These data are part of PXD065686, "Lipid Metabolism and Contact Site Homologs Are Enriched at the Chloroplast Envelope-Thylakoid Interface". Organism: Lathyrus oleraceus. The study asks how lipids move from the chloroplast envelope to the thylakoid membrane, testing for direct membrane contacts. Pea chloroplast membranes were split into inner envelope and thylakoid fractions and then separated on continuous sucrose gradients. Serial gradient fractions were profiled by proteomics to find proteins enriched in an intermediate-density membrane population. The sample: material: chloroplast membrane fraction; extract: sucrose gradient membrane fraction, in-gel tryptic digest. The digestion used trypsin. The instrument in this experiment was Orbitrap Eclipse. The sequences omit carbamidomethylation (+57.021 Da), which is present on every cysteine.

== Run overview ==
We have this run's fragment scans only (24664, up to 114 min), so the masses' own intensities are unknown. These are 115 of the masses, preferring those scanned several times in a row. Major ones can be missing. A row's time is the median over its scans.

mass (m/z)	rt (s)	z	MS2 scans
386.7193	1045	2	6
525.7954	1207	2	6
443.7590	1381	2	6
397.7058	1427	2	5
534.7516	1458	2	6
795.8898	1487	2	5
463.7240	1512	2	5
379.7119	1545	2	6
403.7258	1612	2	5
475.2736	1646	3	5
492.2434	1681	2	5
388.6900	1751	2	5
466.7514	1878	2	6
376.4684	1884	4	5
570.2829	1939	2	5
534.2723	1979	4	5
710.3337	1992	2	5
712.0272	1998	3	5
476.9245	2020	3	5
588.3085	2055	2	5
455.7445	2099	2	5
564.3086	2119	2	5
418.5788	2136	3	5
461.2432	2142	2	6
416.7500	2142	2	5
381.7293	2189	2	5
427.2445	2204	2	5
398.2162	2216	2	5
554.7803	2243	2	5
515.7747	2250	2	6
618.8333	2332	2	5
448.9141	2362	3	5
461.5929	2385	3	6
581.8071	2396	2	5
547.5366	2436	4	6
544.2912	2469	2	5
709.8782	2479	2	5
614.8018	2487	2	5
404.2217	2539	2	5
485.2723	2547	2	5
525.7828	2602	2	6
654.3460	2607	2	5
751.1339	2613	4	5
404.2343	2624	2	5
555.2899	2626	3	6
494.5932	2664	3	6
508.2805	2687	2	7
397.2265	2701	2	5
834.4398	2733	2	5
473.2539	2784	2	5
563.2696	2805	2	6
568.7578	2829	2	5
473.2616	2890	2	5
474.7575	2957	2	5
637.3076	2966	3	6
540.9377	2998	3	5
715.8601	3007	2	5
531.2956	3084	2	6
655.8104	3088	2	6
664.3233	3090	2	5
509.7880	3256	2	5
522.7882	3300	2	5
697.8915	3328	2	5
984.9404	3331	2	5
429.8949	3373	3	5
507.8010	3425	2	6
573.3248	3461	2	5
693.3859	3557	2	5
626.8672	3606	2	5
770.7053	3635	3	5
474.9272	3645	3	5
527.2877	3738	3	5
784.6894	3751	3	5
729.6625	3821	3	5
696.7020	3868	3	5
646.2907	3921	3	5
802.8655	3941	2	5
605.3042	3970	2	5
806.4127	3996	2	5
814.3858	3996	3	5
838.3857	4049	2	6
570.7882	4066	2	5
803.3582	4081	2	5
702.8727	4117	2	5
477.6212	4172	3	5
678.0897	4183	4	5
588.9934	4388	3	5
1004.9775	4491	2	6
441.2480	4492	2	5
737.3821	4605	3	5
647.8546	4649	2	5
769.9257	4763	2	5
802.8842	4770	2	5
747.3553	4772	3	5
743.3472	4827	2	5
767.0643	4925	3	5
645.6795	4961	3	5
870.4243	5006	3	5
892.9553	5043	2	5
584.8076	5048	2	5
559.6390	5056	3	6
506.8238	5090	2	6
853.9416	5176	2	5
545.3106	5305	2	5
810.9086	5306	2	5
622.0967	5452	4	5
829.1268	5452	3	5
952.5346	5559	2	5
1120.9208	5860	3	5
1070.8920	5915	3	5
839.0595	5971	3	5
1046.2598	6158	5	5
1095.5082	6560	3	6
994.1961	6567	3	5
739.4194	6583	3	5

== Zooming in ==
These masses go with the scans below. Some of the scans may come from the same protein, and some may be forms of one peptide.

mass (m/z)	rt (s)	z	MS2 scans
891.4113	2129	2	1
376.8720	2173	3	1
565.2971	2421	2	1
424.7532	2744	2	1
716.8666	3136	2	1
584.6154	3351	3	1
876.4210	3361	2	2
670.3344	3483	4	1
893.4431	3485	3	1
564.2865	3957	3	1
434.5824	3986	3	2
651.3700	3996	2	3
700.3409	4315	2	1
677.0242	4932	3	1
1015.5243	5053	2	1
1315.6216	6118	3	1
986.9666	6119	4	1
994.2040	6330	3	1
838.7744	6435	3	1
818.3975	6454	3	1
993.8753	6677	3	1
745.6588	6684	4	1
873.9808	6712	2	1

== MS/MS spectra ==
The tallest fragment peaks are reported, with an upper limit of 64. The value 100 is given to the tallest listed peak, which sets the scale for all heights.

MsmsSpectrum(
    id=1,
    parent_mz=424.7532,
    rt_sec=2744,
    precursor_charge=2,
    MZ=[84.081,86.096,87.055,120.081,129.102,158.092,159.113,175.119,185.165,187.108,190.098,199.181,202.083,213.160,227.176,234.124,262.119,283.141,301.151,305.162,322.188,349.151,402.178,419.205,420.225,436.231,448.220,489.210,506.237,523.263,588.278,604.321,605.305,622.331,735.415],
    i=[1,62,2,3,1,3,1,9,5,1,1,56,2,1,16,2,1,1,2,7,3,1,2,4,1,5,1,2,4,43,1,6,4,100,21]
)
Top hit: LLVSNFR
Assignment confidence: 99%
Peak assignments: y1 (175.12), y2 (322.19), y3 (436.23), y4 (523.26), y5 (622.33), y6 (735.42), b2 (227.18), y1-NH3 (158.09), y2-NH3 (305.16), y3-NH3 (419.21), y4-NH3 (506.24), y5-H2O (604.32), y5-NH3 (605.31), a2 (199.18), int(VS-CO) (159.11), int(LV-CO) (185.17), int(VS) (187.11), int(SN) (202.08), int(LV) (213.16), int(NF-CO) (234.12), int(NF) (262.12), int(VSN-H2O) (283.14), int(VSN) (301.15), int(SNF) (349.15), int(VSNF) (448.22), Imm-L/I (86.10), Imm-N (87.06), Imm-F (120.08)

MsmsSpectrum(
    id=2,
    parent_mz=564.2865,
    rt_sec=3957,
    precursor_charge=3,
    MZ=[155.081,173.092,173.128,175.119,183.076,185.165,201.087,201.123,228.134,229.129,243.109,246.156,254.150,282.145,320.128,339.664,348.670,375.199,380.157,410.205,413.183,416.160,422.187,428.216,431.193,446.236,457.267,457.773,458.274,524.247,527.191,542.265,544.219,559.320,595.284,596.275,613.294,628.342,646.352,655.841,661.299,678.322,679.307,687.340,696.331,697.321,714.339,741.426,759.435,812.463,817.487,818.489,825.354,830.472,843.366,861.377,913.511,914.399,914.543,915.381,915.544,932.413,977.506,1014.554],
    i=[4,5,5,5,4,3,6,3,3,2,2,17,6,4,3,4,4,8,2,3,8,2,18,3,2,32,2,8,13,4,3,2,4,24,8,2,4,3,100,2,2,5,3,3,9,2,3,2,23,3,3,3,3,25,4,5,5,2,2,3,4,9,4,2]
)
Top hit: EAVQNATM[Oxidation]ALSLAEAR
Assignment confidence: 99%
Peak assignments: y1 (175.12), y2 (246.16), y3 (375.20), y4 (446.24), y5 (559.32), y6 (646.35), y7 (759.44), y8 (830.47), y9 (977.51), b2 (201.09), b4 (428.22), b6 (613.29), b7 (714.34), b8 (861.38), b9 (932.41), y2-NH3 (229.13), y6-H2O (628.34), y7-H2O (741.43), y8-H2O (812.46), y9-CH4SO (913.51), y10-CH4SO (1014.55), y13-H2O^2+ (687.34), b2-H2O (183.08), b3-H2O (282.15), b4-H2O (410.21), b5-H2O (524.25), b6-H2O (595.28), b7-H2O (696.33), b7-NH3 (697.32), b8-H2O (843.37), b9-H2O (914.40), b9-NH3 (915.38), a2 (173.09), int(LS-CO) (173.13), int(LS) (201.12), int(VQ) (228.13), int(QN) (243.11), int(ATM[Oxidation]) (320.13)

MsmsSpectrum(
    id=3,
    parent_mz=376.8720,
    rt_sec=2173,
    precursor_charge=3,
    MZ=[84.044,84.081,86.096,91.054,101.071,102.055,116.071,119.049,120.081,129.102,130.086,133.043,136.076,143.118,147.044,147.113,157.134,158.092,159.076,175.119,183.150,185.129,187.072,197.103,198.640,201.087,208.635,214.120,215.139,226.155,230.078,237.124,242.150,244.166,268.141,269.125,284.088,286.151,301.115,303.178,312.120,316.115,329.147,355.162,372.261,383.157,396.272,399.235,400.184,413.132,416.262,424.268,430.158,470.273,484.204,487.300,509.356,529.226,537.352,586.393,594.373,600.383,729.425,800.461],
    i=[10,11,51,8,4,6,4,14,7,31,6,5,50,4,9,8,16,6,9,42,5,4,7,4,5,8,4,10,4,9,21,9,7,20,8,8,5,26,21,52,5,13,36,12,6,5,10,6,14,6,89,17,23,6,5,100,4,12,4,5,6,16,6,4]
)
Top hit: VNDAEIALQR
Assignment confidence: 99%
Peak assignments: y1 (175.12), y2 (303.18), y3 (416.26), y3^2+ (208.64), y4 (487.30), y5 (600.38), y6 (729.43), y7 (800.46), b2 (214.12), b3 (329.15), b4 (400.18), b5 (529.23), y1-NH3 (158.09), y2-NH3 (286.15), y3-NH3 (399.24), y4-NH3 (470.27), b3-NH3 (312.12), b4-NH3 (383.16), int(IA-CO) (157.13), int(DA-CO) (159.08), int(IA) (185.13), int(DA) (187.07), int(AE) (201.09), int(ND) (230.08), int(LQ) (242.15), int(NDA) (301.12), int(DAE) (316.12), int(NDAE) (430.16), Imm-E-H2O (84.04), Imm-L/I (86.10), Imm-Q (101.07), Imm-E (102.06)

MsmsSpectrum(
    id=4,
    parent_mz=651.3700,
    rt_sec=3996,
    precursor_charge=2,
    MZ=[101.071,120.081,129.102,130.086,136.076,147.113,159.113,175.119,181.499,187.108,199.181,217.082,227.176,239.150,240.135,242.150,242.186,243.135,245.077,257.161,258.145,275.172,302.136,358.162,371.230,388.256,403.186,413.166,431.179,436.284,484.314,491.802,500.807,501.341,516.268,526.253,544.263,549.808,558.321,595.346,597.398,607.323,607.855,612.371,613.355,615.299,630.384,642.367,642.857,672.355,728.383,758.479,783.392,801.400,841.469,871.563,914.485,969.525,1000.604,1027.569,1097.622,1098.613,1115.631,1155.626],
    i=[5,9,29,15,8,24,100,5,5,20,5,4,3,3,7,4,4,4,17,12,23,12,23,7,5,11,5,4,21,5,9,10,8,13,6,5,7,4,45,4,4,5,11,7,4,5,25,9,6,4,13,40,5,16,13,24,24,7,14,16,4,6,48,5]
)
Top hit: SVDELKELLQK
Assignment confidence: 99%
Peak assignments: y1 (147.11), y2 (275.17), y3 (388.26), y4 (501.34), y5 (630.38), y6 (758.48), y7 (871.56), y7^2+ (436.28), y8 (1000.60), y8^2+ (500.81), y9 (1115.63), y9^2+ (558.32), y10^2+ (607.86), b2 (187.11), b3 (302.14), b4 (431.18), b5 (544.26), b6 (672.36), b7 (801.40), b8 (914.49), b9 (1027.57), b10 (1155.63), y1-H2O (129.10), y1-NH3 (130.09), y2-H2O (257.16), y2-NH3 (258.15), y3-NH3 (371.23), y4-NH3 (484.31), y5-H2O (612.37), y5-NH3 (613.36), y8-H2O^2+ (491.80), y9-H2O (1097.62), y9-NH3 (1098.61), y9-NH3^2+ (549.81), b4-H2O (413.17), b5-H2O (526.25), b7-H2O (783.39), a2 (159.11), a4 (403.19), a5 (516.27), precursor-H2O^2+ (642.37), precursor-NH3^2+ (642.86), int(LL-CO) (199.18), int(DE-CO) (217.08), int(LL) (227.18), int(LQ) (242.15), int(LK) (242.19), int(EL) (243.14), int(DE) (245.08), int(DEL) (358.16), Imm-Q (101.07)

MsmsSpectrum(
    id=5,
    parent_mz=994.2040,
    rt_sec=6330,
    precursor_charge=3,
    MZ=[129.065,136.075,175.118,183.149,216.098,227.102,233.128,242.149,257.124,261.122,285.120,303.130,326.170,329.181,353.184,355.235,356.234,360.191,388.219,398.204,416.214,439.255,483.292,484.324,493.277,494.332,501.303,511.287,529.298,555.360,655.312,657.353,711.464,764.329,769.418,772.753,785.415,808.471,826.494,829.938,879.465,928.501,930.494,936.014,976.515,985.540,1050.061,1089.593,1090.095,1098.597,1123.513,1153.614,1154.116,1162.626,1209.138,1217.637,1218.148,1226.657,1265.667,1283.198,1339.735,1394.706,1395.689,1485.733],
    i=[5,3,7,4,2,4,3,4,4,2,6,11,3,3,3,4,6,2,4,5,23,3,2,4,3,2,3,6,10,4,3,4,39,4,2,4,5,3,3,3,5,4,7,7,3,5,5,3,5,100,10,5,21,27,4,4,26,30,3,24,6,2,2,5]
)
Top hit: SSQLLQQPEVIVTTVEEVSSN[Deamidated]ARPLVR
Assignment confidence: 98%
Peak assignments: y1 (175.12), y4 (484.32), y6 (711.46), y6^2+ (356.23), y7 (826.49), y15^2+ (829.94), y16^2+ (879.47), y17^2+ (936.01), y18^2+ (985.54), y19^2+ (1050.06), y20^2+ (1098.60), y21^2+ (1162.63), y22^2+ (1226.66), y23^2+ (1283.20), y24^2+ (1339.74), b3 (303.13), b4 (416.21), b5 (529.30), b6 (657.35), b7 (785.42), y20-H2O^2+ (1089.59), y21-H2O^2+ (1153.61), y21-NH3^2+ (1154.12), y22-NH3^2+ (1218.15), b3-H2O (285.12), b4-H2O (398.20), b5-H2O (511.29), a4 (388.22), a5 (501.30), int(SQ) (216.10), int(PE) (227.10), int(QL) (242.15), int(QQ) (257.12), int(PEV) (326.17), int(SQL) (329.18), int(QLL) (355.24), int(PEVI) (439.26), int(QLLQ) (483.29), y20-H2O^2+ isotope (1090.10)

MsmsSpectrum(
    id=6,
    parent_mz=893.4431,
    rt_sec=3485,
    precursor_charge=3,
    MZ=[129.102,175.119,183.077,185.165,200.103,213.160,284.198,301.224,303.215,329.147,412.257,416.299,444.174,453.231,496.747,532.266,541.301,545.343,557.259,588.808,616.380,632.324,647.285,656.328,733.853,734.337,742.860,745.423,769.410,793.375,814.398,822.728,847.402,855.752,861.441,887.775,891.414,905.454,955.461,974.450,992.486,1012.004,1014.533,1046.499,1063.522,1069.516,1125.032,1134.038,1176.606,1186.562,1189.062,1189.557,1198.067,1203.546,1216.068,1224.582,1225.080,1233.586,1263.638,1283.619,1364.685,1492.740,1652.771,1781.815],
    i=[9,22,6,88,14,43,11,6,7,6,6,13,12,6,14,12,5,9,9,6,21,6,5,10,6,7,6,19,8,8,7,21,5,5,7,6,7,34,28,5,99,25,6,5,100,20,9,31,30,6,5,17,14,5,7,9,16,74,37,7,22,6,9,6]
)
Top hit: LVAQEDIKECQTSLASCEAELKR
Assignment confidence: 99%
Peak assignments: y1 (175.12), y2 (303.22), y3 (416.30), y4 (545.34), y5 (616.38), y6 (745.42), y7 (905.45), y7^2+ (453.23), y8 (992.49), y8^2+ (496.75), y9 (1063.52), y9^2+ (532.27), y10 (1176.61), y10^2+ (588.81), y11 (1263.64), y11^2+ (632.32), y12 (1364.69), y13 (1492.74), y14 (1652.77), y15 (1781.82), y15^2+ (891.41), y16^2+ (955.46), y17^2+ (1012.00), y18^2+ (1069.52), y19^2+ (1134.04), y20^2+ (1198.07), y21^2+ (1233.59), y21^3+ (822.73), y22^3+ (855.75), b2 (213.16), b3 (284.20), b4 (412.26), b5 (541.30), b6 (656.33), b7 (769.41), y9-NH3 (1046.50), y19-H2O^2+ (1125.03), y20-H2O^2+ (1189.06), y20-NH3^2+ (1189.56), y21-H2O^2+ (1224.58), y21-NH3^2+ (1225.08), b13-H2O^2+ (742.86), a2 (185.17), precursor-NH3^3+ (887.78), int(AQ) (200.10), int(AQE) (329.15), int(AQED) (444.17)

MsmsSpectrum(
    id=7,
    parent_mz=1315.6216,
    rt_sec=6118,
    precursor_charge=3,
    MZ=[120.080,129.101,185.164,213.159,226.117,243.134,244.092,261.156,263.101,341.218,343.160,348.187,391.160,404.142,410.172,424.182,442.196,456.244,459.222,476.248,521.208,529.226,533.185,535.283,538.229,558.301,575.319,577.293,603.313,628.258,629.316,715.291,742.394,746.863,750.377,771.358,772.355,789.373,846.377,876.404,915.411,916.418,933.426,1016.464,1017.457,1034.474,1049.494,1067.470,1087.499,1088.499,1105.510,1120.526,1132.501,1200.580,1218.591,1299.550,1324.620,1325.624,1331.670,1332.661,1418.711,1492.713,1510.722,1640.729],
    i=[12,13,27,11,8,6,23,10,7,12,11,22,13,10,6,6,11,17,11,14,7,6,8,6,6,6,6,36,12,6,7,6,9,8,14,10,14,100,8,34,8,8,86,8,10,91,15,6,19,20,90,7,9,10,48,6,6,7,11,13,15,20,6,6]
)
Top hit: LVQDFFSDDSVKEELELSSNDESLLATGSPDTQSNK
Assignment confidence: 99%
Peak assignments: y2 (261.16), y3 (348.19), y4 (476.25), y5 (577.29), y7 (789.37), y8 (876.40), y9 (933.43), y10 (1034.47), y11 (1105.51), y12 (1218.59), y13 (1331.67), y14 (1418.71), b2 (213.16), b3 (341.22), b4 (456.24), b5 (603.31), b6 (750.38), b9 (1067.47), y1-H2O (129.10), y4-NH3 (459.22), y7-H2O (771.36), y9-H2O (915.41), y10-H2O (1016.46), y10-NH3 (1017.46), y11-H2O (1087.50), y12-H2O (1200.58), a2 (185.16), a5 (575.32), int(EL) (243.13), int(QD) (244.09), int(DF) (263.10), int(VQD) (343.16), int(QDF) (391.16), int(SSND) (404.14), int(DFF) (410.17), int(PDTQ) (442.20), int(PDTQS) (529.23), int(QDFF) (538.23), Imm-F (120.08), y9-H2O isotope (916.42), y11-H2O isotope (1088.50)

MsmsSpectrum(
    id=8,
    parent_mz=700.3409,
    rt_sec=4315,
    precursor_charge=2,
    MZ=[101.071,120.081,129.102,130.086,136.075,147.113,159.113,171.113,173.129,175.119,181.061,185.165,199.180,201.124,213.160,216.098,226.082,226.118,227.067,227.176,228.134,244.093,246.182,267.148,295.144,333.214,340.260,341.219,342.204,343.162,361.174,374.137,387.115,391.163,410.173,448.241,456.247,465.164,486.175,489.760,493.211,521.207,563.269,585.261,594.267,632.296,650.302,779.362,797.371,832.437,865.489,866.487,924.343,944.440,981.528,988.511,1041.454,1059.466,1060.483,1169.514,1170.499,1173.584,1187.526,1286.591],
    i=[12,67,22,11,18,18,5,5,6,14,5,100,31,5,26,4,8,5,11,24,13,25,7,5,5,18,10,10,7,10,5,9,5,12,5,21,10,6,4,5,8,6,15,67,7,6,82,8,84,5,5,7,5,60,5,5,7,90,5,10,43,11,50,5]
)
Compared with scan 7, this peptide measures about 2545.18 Da lighter. Shared peaks include scan 7's b2, b3 and b4.
Top hit: LVQDFFSDDSVK
Assignment confidence: 99%
Peak assignments: y1 (147.11), y2 (246.18), y3 (333.21), y4 (448.24), y5 (563.27), y6 (650.30), y7 (797.37), y8 (944.44), y9 (1059.47), y10 (1187.53), y10^2+ (594.27), y11 (1286.59), b2 (213.16), b3 (341.22), b4 (456.25), y1-H2O (129.10), y1-NH3 (130.09), y6-H2O (632.30), y7-H2O (779.36), y9-H2O (1041.45), y10-H2O (1169.51), y10-NH3 (1170.50), y10-H2O^2+ (585.26), a2 (185.17), int(QD-CO) (216.10), int(VQ) (228.13), int(QD) (244.09), int(FF-CO) (267.15), int(FF) (295.14), int(VQD) (343.16), int(QDF) (391.16), int(DFF) (410.17), int(FSDD) (465.16), Imm-Q (101.07), Imm-F (120.08)

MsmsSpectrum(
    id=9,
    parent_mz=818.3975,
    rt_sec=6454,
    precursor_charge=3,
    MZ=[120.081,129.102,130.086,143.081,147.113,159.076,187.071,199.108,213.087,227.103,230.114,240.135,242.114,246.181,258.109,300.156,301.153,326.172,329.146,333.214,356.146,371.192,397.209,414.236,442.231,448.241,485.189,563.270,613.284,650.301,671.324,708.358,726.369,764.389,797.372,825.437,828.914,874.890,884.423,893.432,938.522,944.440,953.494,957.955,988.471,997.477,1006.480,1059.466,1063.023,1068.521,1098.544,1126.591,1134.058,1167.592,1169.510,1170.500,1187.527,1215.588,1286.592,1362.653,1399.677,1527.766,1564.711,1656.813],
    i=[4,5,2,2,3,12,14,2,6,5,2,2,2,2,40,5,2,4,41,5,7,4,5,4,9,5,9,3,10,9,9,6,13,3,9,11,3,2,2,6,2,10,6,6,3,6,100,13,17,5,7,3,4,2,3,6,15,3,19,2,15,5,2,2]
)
Against scan 8, the neutral mass is about 1053.50 Da heavier. Shared peaks include scan 8's y3, y4, y5, y6, y8, y9, y10 and y11.
Top hit: DAAALPEEEKLVQDFFSDDSVK
Assignment confidence: 99%
Peak assignments: y1 (147.11), y2 (246.18), y3 (333.21), y4 (448.24), y5 (563.27), y6 (650.30), y8 (944.44), y9 (1059.47), y10 (1187.53), y11 (1286.59), y12 (1399.68), y13 (1527.77), y13^2+ (764.39), y15^2+ (893.43), y16^2+ (957.96), y17^2+ (1006.48), y18^2+ (1063.02), y19^2+ (1098.54), y20^2+ (1134.06), b2 (187.07), b3 (258.11), b4 (329.15), b5 (442.23), b8 (797.37), b11 (1167.59), b15 (1656.81), b15^2+ (828.91), y1-H2O (129.10), y1-NH3 (130.09), y10-H2O (1169.51), y10-NH3 (1170.50), y15-H2O^2+ (884.42), y17-H2O^2+ (997.48), a2 (159.08), a3 (230.11), a4 (301.15), a5 (414.24), int(AA) (143.08), int(PE-CO) (199.11), int(PE) (227.10), int(PEE) (356.15), int(PEEE) (485.19), int(PEEEK) (613.28), int(PEEEKL) (726.37), Imm-F (120.08)

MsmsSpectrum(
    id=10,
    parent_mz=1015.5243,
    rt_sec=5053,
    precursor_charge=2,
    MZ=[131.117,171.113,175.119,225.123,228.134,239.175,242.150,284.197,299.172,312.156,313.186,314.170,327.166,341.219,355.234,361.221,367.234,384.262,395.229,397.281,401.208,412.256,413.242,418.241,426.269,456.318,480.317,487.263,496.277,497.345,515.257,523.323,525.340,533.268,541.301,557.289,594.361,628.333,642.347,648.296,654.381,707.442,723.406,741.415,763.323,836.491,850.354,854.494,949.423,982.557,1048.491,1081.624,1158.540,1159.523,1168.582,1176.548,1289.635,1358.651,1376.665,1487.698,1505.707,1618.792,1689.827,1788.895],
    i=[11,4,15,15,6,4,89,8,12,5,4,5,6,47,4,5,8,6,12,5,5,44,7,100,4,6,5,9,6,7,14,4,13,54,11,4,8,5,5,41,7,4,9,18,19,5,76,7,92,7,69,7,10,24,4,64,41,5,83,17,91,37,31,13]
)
Top hit: LQVAIESLQVVSDDN[Deamidated]GSVR
Assignment confidence: 99%
Peak assignments: y1 (175.12), y3 (361.22), y4 (418.24), y5 (533.27), y6 (648.30), y7 (763.32), y8 (850.35), y9 (949.42), y10 (1048.49), y11 (1176.55), y12 (1289.64), y13 (1376.67), y14 (1505.71), y15 (1618.79), y16 (1689.83), y17 (1788.90), b2 (242.15), b3 (341.22), b4 (412.26), b5 (525.34), b6 (654.38), b7 (741.42), b8 (854.49), b9 (982.56), b10 (1081.62), y5-H2O (515.26), y11-H2O (1158.54), y11-NH3 (1159.52), y13-H2O (1358.65), y14-H2O (1487.70), b2-NH3 (225.12), b4-NH3 (395.23), b7-H2O (723.41), b8-H2O (836.49), a4 (384.26), a5 (497.35), int(VA) (171.11), int(QV) (228.13), int(VAI) (284.20), int(QVA) (299.17), int(AIE) (314.17), int(VAIE) (413.24)

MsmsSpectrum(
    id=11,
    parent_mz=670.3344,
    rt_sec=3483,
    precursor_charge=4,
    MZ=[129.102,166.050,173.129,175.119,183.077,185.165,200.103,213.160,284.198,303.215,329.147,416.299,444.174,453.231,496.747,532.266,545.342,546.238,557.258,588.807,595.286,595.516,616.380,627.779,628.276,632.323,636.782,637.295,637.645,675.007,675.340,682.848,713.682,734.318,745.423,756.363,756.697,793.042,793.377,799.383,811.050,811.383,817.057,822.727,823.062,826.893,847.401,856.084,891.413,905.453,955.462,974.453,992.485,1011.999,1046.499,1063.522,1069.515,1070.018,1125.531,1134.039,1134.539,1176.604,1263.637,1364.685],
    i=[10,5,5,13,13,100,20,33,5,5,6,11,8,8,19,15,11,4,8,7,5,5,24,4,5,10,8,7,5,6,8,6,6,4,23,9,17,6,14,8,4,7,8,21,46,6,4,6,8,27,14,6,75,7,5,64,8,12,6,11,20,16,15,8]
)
The same neutral mass as scan 6, at another charge and at about the same time. Recurring here: scan 6's y11^2+, y12, y15^2+, y16^2+, y17^2+, y18^2+, y19^2+ and y21^3+.
Top hit: LVAQEDIKECQTSLASCEAELKR
Assignment confidence: 99%
Peak assignments: y1 (175.12), y2 (303.22), y3 (416.30), y4 (545.34), y5 (616.38), y6 (745.42), y7 (905.45), y7^2+ (453.23), y8 (992.49), y8^2+ (496.75), y9 (1063.52), y9^2+ (532.27), y10 (1176.60), y10^2+ (588.81), y11 (1263.64), y11^2+ (632.32), y12 (1364.69), y12^2+ (682.85), y14^2+ (826.89), y15^2+ (891.41), y16^2+ (955.46), y17^2+ (1012.00), y17^3+ (675.01), y18^2+ (1069.52), y19^2+ (1134.04), y19^3+ (756.36), y21^3+ (822.73), b2 (213.16), b3 (284.20), y9-NH3 (1046.50), y19-NH3^2+ (1125.53), a2 (185.17), int(AQ) (200.10), int(AQE) (329.15), int(AQED) (444.17), int(KECQ) (546.24), y17^3+ isotope (675.34), y19^3+ isotope (756.70), y21^3+ isotope (823.06), y18^2+ isotope (1070.02), y19^2+ isotope (1134.54)

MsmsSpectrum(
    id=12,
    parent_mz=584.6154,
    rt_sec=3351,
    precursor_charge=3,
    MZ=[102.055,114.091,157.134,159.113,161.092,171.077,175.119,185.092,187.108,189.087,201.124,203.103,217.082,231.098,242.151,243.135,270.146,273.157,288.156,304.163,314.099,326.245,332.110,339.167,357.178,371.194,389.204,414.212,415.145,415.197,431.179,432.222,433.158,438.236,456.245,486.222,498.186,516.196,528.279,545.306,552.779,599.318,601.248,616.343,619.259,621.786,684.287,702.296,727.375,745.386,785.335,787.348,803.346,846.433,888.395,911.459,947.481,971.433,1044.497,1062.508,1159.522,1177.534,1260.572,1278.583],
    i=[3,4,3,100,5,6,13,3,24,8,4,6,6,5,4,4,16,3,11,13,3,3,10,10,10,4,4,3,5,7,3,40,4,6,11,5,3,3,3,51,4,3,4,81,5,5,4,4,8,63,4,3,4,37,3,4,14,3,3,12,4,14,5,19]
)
Top hit: SVTSVTDDTTEALQER
Assignment confidence: 99%
Peak assignments: y1 (175.12), y2 (304.16), y3 (432.22), y4 (545.31), y4^2+ (273.16), y5 (616.34), y6 (745.39), y7 (846.43), y8 (947.48), y9 (1062.51), y10 (1177.53), y11 (1278.58), b2 (187.11), b3 (288.16), y3-H2O (414.21), y3-NH3 (415.20), y4-NH3 (528.28), y5-NH3 (599.32), y6-H2O (727.38), y9-H2O (1044.50), y10-H2O (1159.52), y11-H2O (1260.57), b3-H2O (270.15), b4-H2O (357.18), b5-H2O (456.25), b8-H2O (787.35), b9-H2O (888.40), a2 (159.11), int(TS-CO) (161.09), int(TS-H2O) (171.08), int(TT-H2O) (185.09), int(TS) (189.09), int(VT) (201.12), int(TT) (203.10), int(TD) (217.08), int(TE) (231.10), int(LQ) (242.15), int(TDD-H2O) (314.10), int(TDD) (332.11), int(LQE) (371.19), int(TSVT) (389.20), int(VTDD) (431.18), int(TDDT) (433.16), Imm-E (102.06)

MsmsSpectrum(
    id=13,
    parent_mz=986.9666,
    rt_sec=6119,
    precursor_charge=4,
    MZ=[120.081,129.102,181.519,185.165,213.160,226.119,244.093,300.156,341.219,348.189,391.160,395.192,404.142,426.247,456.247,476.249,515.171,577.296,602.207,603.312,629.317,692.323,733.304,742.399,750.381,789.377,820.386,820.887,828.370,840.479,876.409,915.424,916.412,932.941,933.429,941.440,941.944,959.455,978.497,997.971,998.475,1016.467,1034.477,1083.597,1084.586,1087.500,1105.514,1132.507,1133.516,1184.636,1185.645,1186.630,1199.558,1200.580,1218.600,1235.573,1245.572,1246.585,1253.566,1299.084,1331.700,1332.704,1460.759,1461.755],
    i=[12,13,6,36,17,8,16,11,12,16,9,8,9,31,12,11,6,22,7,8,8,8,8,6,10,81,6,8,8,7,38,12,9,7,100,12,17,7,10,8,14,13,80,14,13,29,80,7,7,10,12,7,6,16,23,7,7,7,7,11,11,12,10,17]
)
The same neutral mass as scan 7, in a different charge state and at about the same time. Shared peaks include that scan's y4, y5, y7, y8, y9, y10, y11 and y12.
Top hit: LVQDFFSDDSVKEELELSSNDESLLATGSPDTQSNK
Assignment confidence: 99%
Peak assignments: y3 (348.19), y4 (476.25), y5 (577.30), y6 (692.32), y7 (789.38), y7^2+ (395.19), y8 (876.41), y9 (933.43), y10 (1034.48), y11 (1105.51), y12 (1218.60), y13 (1331.70), y28^3+ (998.48), b2 (213.16), b3 (341.22), b4 (456.25), b5 (603.31), b6 (750.38), b11 (1253.57), b14^2+ (820.39), b16^2+ (941.44), b21^2+ (1199.56), y1-H2O (129.10), y9-H2O (915.42), y9-NH3 (916.41), y10-H2O (1016.47), y11-H2O (1087.50), y12-H2O (1200.58), b11-H2O (1235.57), b16-NH3^2+ (932.94), b20-NH3^2+ (1133.52), b23-NH3^2+ (1299.08), a2 (185.17), int(QD) (244.09), int(QDF) (391.16), int(SSND) (404.14), Imm-F (120.08), b14^2+ isotope (820.89), b16^2+ isotope (941.94), y13 isotope (1332.70)

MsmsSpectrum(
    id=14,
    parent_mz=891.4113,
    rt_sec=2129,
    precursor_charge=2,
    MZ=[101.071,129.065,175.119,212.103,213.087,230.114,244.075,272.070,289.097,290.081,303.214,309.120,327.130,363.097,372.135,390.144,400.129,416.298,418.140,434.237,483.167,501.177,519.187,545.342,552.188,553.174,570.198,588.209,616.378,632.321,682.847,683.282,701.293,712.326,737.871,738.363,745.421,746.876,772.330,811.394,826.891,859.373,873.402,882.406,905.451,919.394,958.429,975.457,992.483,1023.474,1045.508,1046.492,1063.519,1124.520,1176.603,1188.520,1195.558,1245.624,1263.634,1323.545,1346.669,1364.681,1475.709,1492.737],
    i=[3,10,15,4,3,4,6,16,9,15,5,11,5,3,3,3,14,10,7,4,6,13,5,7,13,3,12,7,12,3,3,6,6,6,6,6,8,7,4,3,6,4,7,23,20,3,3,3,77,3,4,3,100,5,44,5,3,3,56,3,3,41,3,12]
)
Against scan 6, this peptide measures about 896.50 Da lighter. Recurring here: scan 6's y7, y8, y9, y10, y11, y11^2+, y12 and y13.
Top hit: ECQTSLASCEAELKR
Assignment confidence: 99%
Peak assignments: y1 (175.12), y2 (303.21), y3 (416.30), y4 (545.34), y5 (616.38), y6 (745.42), y7 (905.45), y8 (992.48), y9 (1063.52), y10 (1176.60), y11 (1263.63), y11^2+ (632.32), y12 (1364.68), y12^2+ (682.85), y13 (1492.74), y13^2+ (746.88), y14^2+ (826.89), b2 (290.08), b3 (418.14), b4 (519.19), y8-NH3 (975.46), y9-H2O (1045.51), y9-NH3 (1046.49), y11-H2O (1245.62), y12-H2O (1346.67), y13-NH3 (1475.71), y13-H2O^2+ (737.87), y13-NH3^2+ (738.36), b2-H2O (272.07), b3-H2O (400.13), b4-H2O (501.18), b5-H2O (588.21), b6-H2O (701.29), b7-H2O (772.33), a3 (390.14), precursor-H2O^2+ (882.41), int(QT-H2O) (212.10), int(QT) (230.11), int(CQ) (289.10), Imm-Q (101.07)

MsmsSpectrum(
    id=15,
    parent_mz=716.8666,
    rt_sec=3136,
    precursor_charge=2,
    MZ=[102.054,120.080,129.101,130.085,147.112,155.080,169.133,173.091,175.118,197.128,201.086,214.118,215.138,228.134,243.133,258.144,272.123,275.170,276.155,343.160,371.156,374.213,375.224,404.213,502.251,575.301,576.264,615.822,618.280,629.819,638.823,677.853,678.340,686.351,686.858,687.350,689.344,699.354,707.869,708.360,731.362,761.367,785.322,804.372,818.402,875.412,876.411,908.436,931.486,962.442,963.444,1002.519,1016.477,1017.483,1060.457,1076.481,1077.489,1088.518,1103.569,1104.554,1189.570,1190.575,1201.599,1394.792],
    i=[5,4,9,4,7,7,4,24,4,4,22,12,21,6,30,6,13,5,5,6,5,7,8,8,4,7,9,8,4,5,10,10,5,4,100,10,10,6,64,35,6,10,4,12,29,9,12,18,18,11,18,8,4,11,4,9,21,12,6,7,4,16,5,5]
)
Top hit: ISETAISLQ[Deamidated]DGAAR
Assignment confidence: 90%
Peak assignments: y1 (175.12), y4 (374.21), y6 (618.28), y7 (731.36), y8 (818.40), y9 (931.49), y10 (1002.52), y11 (1103.57), b5 (502.25), precursor-H2O^2+ (707.87), precursor-NH3^2+ (708.36), Imm-E (102.05)

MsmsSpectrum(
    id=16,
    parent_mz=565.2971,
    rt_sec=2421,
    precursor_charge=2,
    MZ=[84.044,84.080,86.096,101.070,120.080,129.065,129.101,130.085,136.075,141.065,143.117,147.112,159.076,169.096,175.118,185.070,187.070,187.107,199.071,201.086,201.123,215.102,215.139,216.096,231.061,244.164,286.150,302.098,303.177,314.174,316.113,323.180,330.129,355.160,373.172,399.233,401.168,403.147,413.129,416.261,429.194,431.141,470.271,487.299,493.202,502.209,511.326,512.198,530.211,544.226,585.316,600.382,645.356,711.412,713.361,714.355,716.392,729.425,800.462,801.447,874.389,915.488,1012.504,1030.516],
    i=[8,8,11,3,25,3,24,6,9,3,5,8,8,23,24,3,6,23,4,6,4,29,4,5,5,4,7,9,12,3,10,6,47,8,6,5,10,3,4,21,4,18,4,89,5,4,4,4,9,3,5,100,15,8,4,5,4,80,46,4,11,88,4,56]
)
Compared with scan 3, this peptide measures about 0.99 Da heavier. Recurring here: scan 3's y1, y2, y3, y4, y5, y6 and y7. Moved by the same mass: that scan's b2 to 215.10, b3 to 330.13, b4 to 401.17, b5 to 530.21.
Top hit: VN[Deamidated]DAEIALQR
Assignment confidence: 99%
Peak assignments: y1 (175.12), y2 (303.18), y3 (416.26), y4 (487.30), y5 (600.38), y6 (729.43), y7 (800.46), y8 (915.49), y9 (1030.52), b2 (215.10), b3 (330.13), b4 (401.17), b5 (530.21), y2-NH3 (286.15), y3-NH3 (399.23), y4-NH3 (470.27), y6-H2O (711.41), y9-H2O (1012.50), b5-H2O (512.20), a2 (187.11), a4 (373.17), int(DA-CO) (159.08), int(DA) (187.07), int(AE) (201.09), int(N[Deamidated]D) (231.06), int(N[Deamidated]DA) (302.10), int(DAE) (316.11), int(DAEI) (429.19), int(N[Deamidated]DAE) (431.14), Imm-E-H2O (84.04), Imm-L/I (86.10), Imm-Q (101.07)

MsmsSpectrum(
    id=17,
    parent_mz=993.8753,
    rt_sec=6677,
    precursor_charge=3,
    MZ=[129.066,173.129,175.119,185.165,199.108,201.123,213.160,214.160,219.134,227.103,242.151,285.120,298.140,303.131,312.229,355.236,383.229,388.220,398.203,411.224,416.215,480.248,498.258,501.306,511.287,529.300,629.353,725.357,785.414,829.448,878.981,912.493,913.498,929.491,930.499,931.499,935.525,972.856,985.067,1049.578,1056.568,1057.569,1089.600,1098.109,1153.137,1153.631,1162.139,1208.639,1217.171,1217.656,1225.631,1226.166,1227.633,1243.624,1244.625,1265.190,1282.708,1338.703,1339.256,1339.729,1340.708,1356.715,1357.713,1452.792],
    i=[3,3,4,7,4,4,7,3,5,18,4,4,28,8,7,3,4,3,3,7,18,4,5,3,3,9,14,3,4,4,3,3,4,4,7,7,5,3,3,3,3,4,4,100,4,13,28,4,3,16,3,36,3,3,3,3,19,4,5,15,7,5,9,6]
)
Relative to scan 5, this peptide measures about 0.99 Da lighter. Recurring here: scan 5's b3, b4, b5, b7 and y1. Shifted by that mass, divided by the ion's charge: scan 5's y15^2+ to 829.45, y16^2+ to 878.98, y17^2+ to 935.53, y18^2+ to 985.07, y19^2+ to 1049.58.
Top hit: SSQLLQQPEVIVTTVEEVSSNARPLVR
Assignment confidence: 90%
Peak assignments: y1 (175.12), y12 (1356.72), y15^2+ (829.45), y16^2+ (878.98), y17^2+ (935.53), y18^2+ (985.07), y19^2+ (1049.58), y20^2+ (1098.11), y21^2+ (1162.14), y22^2+ (1226.17), y23^2+ (1282.71), y24^2+ (1339.26), b3 (303.13), b4 (416.22), b5 (529.30), b7 (785.41), y12-H2O (1338.70), y20-NH3^2+ (1089.60), y21-H2O^2+ (1153.14), y21-NH3^2+ (1153.63), y22-H2O^2+ (1217.17), y22-NH3^2+ (1217.66), b3-H2O (285.12), b4-H2O (398.20), b5-H2O (511.29), a4 (388.22), a5 (501.31), int(VT-CO) (173.13), int(VI-CO) (185.17), int(PE-CO) (199.11), int(VT) (201.12), int(VI) (213.16), int(PE) (227.10), int(QL) (242.15), int(VIV) (312.23), int(QLL) (355.24)

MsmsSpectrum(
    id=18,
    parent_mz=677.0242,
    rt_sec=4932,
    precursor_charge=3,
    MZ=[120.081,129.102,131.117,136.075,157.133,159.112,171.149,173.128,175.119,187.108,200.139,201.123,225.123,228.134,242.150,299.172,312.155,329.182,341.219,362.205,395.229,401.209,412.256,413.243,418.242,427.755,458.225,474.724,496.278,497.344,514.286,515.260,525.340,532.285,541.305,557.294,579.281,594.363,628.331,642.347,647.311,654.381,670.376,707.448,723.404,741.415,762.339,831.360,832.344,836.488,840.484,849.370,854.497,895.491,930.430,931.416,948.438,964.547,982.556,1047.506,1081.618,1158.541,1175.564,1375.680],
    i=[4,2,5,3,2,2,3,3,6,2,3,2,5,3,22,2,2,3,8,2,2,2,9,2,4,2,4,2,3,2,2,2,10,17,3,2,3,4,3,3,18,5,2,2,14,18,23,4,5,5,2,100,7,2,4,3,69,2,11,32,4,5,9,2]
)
Relative to scan 10, the neutral mass is about 0.98 Da lighter. Recurring here: scan 10's b5, b6, b7, b8, b9, b10, y1 and y4. Moved by the same mass: scan 10's y5 to 532.29, y6 to 647.31, y7 to 762.34, y8 to 849.37, y9 to 948.44.
Top hit: LQVAIESLQVVSDDNGSVR
Assignment confidence: 99%
Peak assignments: y1 (175.12), y4 (418.24), y5 (532.29), y6 (647.31), y7 (762.34), y8 (849.37), y9 (948.44), y9^2+ (474.72), y10 (1047.51), y11 (1175.56), y13 (1375.68), b2 (242.15), b3 (341.22), b4 (412.26), b5 (525.34), b6 (654.38), b7 (741.42), b8 (854.50), b9 (982.56), b10 (1081.62), y5-NH3 (515.26), y8-H2O (831.36), y8-NH3 (832.34), y9-H2O (930.43), y9-NH3 (931.42), y11-NH3 (1158.54), y11-H2O^2+ (579.28), b2-NH3 (225.12), b4-NH3 (395.23), b7-H2O (723.40), b8-H2O (836.49), b9-H2O (964.55), a5 (497.34), int(VS-CO) (159.11), int(SL-CO) (173.13), int(VS) (187.11), int(QV-CO) (200.14), int(SL) (201.12), int(QV) (228.13), int(QVA) (299.17), int(SLQ) (329.18), int(VAIE) (413.24), int(ESLQ) (458.23)

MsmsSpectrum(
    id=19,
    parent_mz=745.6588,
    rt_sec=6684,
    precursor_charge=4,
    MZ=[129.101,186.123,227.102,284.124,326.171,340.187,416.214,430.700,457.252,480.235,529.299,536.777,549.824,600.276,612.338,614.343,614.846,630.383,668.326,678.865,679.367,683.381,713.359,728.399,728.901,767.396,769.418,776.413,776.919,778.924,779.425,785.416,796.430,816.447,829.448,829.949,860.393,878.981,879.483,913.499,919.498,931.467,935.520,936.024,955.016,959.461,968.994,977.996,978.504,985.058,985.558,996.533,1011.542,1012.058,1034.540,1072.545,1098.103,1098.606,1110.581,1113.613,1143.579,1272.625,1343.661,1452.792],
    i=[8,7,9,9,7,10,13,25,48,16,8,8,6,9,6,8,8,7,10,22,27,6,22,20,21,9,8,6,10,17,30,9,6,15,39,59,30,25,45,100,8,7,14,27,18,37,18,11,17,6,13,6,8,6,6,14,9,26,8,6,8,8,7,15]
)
Same neutral mass as scan 17, in a different charge state and at about the same time. Recurring here: scan 17's b4, b5, b7, y15^2+, y16^2+, y17^2+, y18^2+ and y20^2+.
Top hit: SSQLLQQPEVIVTTVEEVSSNARPLVR
Assignment confidence: 90%
Peak assignments: y10^2+ (549.82), y11^2+ (614.34), y12^2+ (678.87), y13^2+ (728.40), y14^2+ (778.92), y15^2+ (829.45), y16^2+ (878.98), y17^2+ (935.52), y18^2+ (985.06), y20^2+ (1098.10), b4 (416.21), b5 (529.30), b7 (785.42), b10 (1110.58), int(PEV) (326.17), y11^2+ isotope (614.85), y12^2+ isotope (679.37), y13^2+ isotope (728.90), y14^2+ isotope (779.43), y15^2+ isotope (829.95), y16^2+ isotope (879.48), y17^2+ isotope (936.02), y18^2+ isotope (985.56)
Probable second peptide in the scan: NREEALM[Oxidation]VLAEAGKPLESLPADLAEAVK, charge 4, m/z 745.90; its peaks: b5 (600.28), y6 (630.38), b6 (713.36), y8 (816.45), b7 (860.39), y9 (913.50), b8 (959.46), b9 (1072.55), y11 (1113.61), b10 (1143.58), b11 (1272.63), b12 (1343.66), y14 (1452.79)

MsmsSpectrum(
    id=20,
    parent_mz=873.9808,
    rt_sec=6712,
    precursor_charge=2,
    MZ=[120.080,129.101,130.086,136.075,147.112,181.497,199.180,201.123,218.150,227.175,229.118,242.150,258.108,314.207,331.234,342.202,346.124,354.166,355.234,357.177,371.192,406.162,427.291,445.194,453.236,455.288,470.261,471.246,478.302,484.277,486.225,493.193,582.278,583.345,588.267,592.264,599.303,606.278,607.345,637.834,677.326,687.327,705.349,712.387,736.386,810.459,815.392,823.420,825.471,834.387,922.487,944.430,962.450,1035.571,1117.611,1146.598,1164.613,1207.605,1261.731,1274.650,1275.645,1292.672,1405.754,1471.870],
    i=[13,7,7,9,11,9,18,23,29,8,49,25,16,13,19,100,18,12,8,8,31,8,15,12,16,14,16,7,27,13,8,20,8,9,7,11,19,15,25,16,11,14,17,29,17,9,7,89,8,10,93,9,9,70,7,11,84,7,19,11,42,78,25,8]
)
Top hit: LDIIQEIVSEEFIAK
Assignment confidence: 99%
Peak assignments: y1 (147.11), y2 (218.15), y3 (331.23), y4 (478.30), y5 (607.35), y6 (736.39), y7 (823.42), y8 (922.49), y9 (1035.57), y10 (1164.61), y11 (1292.67), y12 (1405.75), b2 (229.12), b3 (342.20), b4 (455.29), b5 (583.35), b6 (712.39), b7 (825.47), y1-H2O (129.10), y1-NH3 (130.09), y8-NH3^2+ (453.24), y10-H2O (1146.60), y11-NH3 (1275.65), y11-H2O^2+ (637.83), a2 (201.12), a3 (314.21), a4 (427.29), int(II-CO) (199.18), int(II) (227.18), int(IQ) (242.15), int(QE) (258.11), int(SEE) (346.12), int(IIQ) (355.23), int(IQE) (371.19), int(EEF) (406.16), int(VSEE) (445.19), int(DIIQ) (470.26), int(IIQE) (484.28), int(SEEF) (493.19), Imm-F (120.08)

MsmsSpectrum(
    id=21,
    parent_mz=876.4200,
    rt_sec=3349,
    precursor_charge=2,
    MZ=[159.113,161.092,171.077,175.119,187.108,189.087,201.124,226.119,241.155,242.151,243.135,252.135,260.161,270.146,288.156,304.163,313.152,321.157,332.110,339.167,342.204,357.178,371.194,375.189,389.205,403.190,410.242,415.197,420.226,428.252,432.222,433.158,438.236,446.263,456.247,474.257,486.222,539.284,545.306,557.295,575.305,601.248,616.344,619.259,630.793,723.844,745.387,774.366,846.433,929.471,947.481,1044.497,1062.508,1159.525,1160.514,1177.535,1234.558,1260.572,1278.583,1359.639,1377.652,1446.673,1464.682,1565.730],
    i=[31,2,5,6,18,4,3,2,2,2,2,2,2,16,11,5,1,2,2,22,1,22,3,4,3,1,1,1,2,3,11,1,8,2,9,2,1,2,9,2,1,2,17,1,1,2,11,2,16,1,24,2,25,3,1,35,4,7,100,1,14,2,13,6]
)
Same neutral mass as scan 12, in a different charge state and at about the same time. Recurring here: scan 12's y4, y5, y6, y7, y8, y9, y10 and y11.
Top hit: SVTSVTDDTTEALQER
Assignment confidence: 99%
Peak assignments: y1 (175.12), y2 (304.16), y3 (432.22), y4 (545.31), y5 (616.34), y6 (745.39), y7 (846.43), y8 (947.48), y9 (1062.51), y10 (1177.54), y11 (1278.58), y12 (1377.65), y13 (1464.68), y14 (1565.73), b2 (187.11), b3 (288.16), b4 (375.19), b5 (474.26), b6 (575.31), y3-NH3 (415.20), y8-H2O (929.47), y9-H2O (1044.50), y10-H2O (1159.53), y10-NH3 (1160.51), y11-H2O (1260.57), y11-H2O^2+ (630.79), y12-H2O (1359.64), y13-H2O (1446.67), y13-H2O^2+ (723.84), y14-H2O^2+ (774.37), b3-H2O (270.15), b4-H2O (357.18), b5-H2O (456.25), b6-H2O (557.30), a2 (159.11), a3 (260.16), a5 (446.26), int(TS-CO) (161.09), int(TS-H2O) (171.08), int(TS) (189.09), int(VT) (201.12), int(LQ) (242.15), int(TDD) (332.11), int(LQE) (371.19), int(TSVT) (389.21), int(TDDT) (433.16)

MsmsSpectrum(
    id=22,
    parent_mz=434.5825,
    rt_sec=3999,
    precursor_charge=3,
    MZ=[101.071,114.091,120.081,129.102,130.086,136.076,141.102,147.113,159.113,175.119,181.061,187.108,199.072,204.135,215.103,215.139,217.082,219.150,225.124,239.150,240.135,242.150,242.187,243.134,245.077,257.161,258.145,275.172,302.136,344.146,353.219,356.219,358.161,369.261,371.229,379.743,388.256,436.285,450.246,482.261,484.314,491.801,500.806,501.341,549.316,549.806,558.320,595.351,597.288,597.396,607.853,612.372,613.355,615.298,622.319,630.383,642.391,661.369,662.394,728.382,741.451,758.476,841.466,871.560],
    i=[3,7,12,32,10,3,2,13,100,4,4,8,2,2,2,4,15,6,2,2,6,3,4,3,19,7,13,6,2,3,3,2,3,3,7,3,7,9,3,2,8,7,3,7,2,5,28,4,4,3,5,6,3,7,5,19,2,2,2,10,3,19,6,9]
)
The same neutral mass as scan 4, at another charge and at about the same time. The peaks in common include that scan's y4, y5, y6, y7, y7^2+, y8^2+, y9^2+ and y10^2+.
Top hit: SVDELKELLQK
Assignment confidence: 99%
Peak assignments: y1 (147.11), y2 (275.17), y3 (388.26), y4 (501.34), y5 (630.38), y6 (758.48), y6^2+ (379.74), y7 (871.56), y7^2+ (436.29), y8^2+ (500.81), y9^2+ (558.32), y10^2+ (607.85), b2 (187.11), b3 (302.14), y1-H2O (129.10), y1-NH3 (130.09), y2-H2O (257.16), y2-NH3 (258.15), y3-NH3 (371.23), y4-NH3 (484.31), y5-H2O (612.37), y5-NH3 (613.36), y6-NH3 (741.45), y8-H2O^2+ (491.80), y9-H2O^2+ (549.32), y9-NH3^2+ (549.81), a2 (159.11), int(VD) (215.10), int(EL-CO) (215.14), int(DE-CO) (217.08), int(EL-H2O) (225.12), int(LQ) (242.15), int(LK) (242.19), int(EL) (243.13), int(DE) (245.08), int(VDE) (344.15), int(ELL) (356.22), int(DEL) (358.16), Imm-Q (101.07)

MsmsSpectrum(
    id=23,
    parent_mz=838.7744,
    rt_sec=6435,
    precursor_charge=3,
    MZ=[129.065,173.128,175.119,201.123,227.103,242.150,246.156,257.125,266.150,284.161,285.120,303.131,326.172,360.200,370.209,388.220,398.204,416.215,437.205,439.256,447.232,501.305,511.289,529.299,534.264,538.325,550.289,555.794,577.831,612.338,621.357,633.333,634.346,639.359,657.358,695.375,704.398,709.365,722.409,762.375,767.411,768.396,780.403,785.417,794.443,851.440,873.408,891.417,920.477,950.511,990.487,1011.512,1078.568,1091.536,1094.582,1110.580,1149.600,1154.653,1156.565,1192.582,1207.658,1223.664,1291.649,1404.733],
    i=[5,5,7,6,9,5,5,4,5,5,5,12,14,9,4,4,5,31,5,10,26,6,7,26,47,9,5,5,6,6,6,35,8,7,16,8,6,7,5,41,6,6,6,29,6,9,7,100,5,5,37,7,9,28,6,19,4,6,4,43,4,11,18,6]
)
Against scan 17, the neutral mass is about 465.30 Da lighter. Recurring here: that scan's b3, b4, b5, b7 and y1. Moved by the same mass: that scan's y12 to 891.42 (y8 here).
Top hit: SSQLLQQPEVIVTTVEEVSSNAR
Assignment confidence: 99%
Peak assignments: y1 (175.12), y2 (246.16), y3 (360.20), y4 (447.23), y5 (534.26), y6 (633.33), y7 (762.38), y8 (891.42), y9 (990.49), y10 (1091.54), y11 (1192.58), y12 (1291.65), y13 (1404.73), b3 (303.13), b4 (416.22), b5 (529.30), b6 (657.36), b7 (785.42), b9 (1011.51), b10 (1110.58), b11 (1223.66), y8-H2O (873.41), y8-H2O^2+ (437.21), y17-H2O^2+ (920.48), b3-H2O (285.12), b4-H2O (398.20), b5-H2O (511.29), b7-H2O (767.41), b7-NH3 (768.40), a4 (388.22), a5 (501.31), int(VT-CO) (173.13), int(VT) (201.12), int(PE) (227.10), int(QL) (242.15), int(QQ) (257.13), int(PEV) (326.17), int(LQQ) (370.21), int(PEVI) (439.26), int(PEVIV) (538.33)

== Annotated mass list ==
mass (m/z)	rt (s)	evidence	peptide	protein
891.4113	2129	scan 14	ECQTSLASCEAELKR	K(+) efflux antiporter 2 (A0A9D4XHX9)
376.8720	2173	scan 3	VNDAEIALQR	K(+) efflux antiporter 2 (A0A9D4XHX9)
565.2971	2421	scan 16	VN[Deamidated]DAEIALQR	K(+) efflux antiporter 2 (A0A9D4XHX9)
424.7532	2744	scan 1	LLVSNFR	K(+) efflux antiporter 2 (A0A9D4XHX9)
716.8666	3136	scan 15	ISETAISLQ[Deamidated]DGAAR	K(+) efflux antiporter 2 (A0A9D4XHX9)
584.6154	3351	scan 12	SVTSVTDDTTEALQER	K(+) efflux antiporter 2 (A0A9D4XHX9)
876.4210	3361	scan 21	SVTSVTDDTTEALQER	K(+) efflux antiporter 2 (A0A9D4XHX9)
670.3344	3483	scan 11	LVAQEDIKECQTSLASCEAELKR	K(+) efflux antiporter 2 (A0A9D4XHX9)
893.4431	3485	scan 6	LVAQEDIKECQTSLASCEAELKR	K(+) efflux antiporter 2 (A0A9D4XHX9)
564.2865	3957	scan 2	EAVQNATM[Oxidation]ALSLAEAR	K(+) efflux antiporter 2 (A0A9D4XHX9)
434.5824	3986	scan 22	SVDELKELLQK	K(+) efflux antiporter 2 (A0A9D4XHX9)
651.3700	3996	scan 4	SVDELKELLQK	K(+) efflux antiporter 2 (A0A9D4XHX9)
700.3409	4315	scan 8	LVQDFFSDDSVK	K(+) efflux antiporter 2 (A0A9D4XHX9)
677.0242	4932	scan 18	LQVAIESLQVVSDDNGSVR	K(+) efflux antiporter 2 (A0A9D4XHX9)
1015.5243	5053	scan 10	LQVAIESLQVVSDDN[Deamidated]GSVR	K(+) efflux antiporter 2 (A0A9D4XHX9)
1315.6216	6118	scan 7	LVQDFFSDDSVKEELELSSNDESLLATGSPDTQSNK	K(+) efflux antiporter 2 (A0A9D4XHX9)
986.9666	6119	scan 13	LVQDFFSDDSVKEELELSSNDESLLATGSPDTQSNK	K(+) efflux antiporter 2 (A0A9D4XHX9)
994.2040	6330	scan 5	SSQLLQQPEVIVTTVEEVSSN[Deamidated]ARPLVR	K(+) efflux antiporter 2 (A0A9D4XHX9)
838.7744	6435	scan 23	SSQLLQQPEVIVTTVEEVSSNAR	K(+) efflux antiporter 2 (A0A9D4XHX9)
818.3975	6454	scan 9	DAAALPEEEKLVQDFFSDDSVK	K(+) efflux antiporter 2 (A0A9D4XHX9)
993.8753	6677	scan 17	SSQLLQQPEVIVTTVEEVSSNARPLVR	K(+) efflux antiporter 2 (A0A9D4XHX9)
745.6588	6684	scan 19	SSQLLQQPEVIVTTVEEVSSNARPLVR	K(+) efflux antiporter 2 (A0A9D4XHX9)
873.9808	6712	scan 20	LDIIQEIVSEEFIAK	K(+) efflux antiporter 2 (A0A9D4XHX9)

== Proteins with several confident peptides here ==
- Scans 1, 2, 3, 4, 5, 6, 7, 8, 9, 10, 11, 12, 13, 14, 15, 16, 17, 18, 19, 20, 21, 22 and 23: 15 peptides of K(+) efflux antiporter 2 (KIW84_045189, A0A9D4XHX9). These scans cover residues 122-132, 154-167, 176-225, 244-266, 320-329, 333-394, 521-547 and 865-871 of its 1171 residues.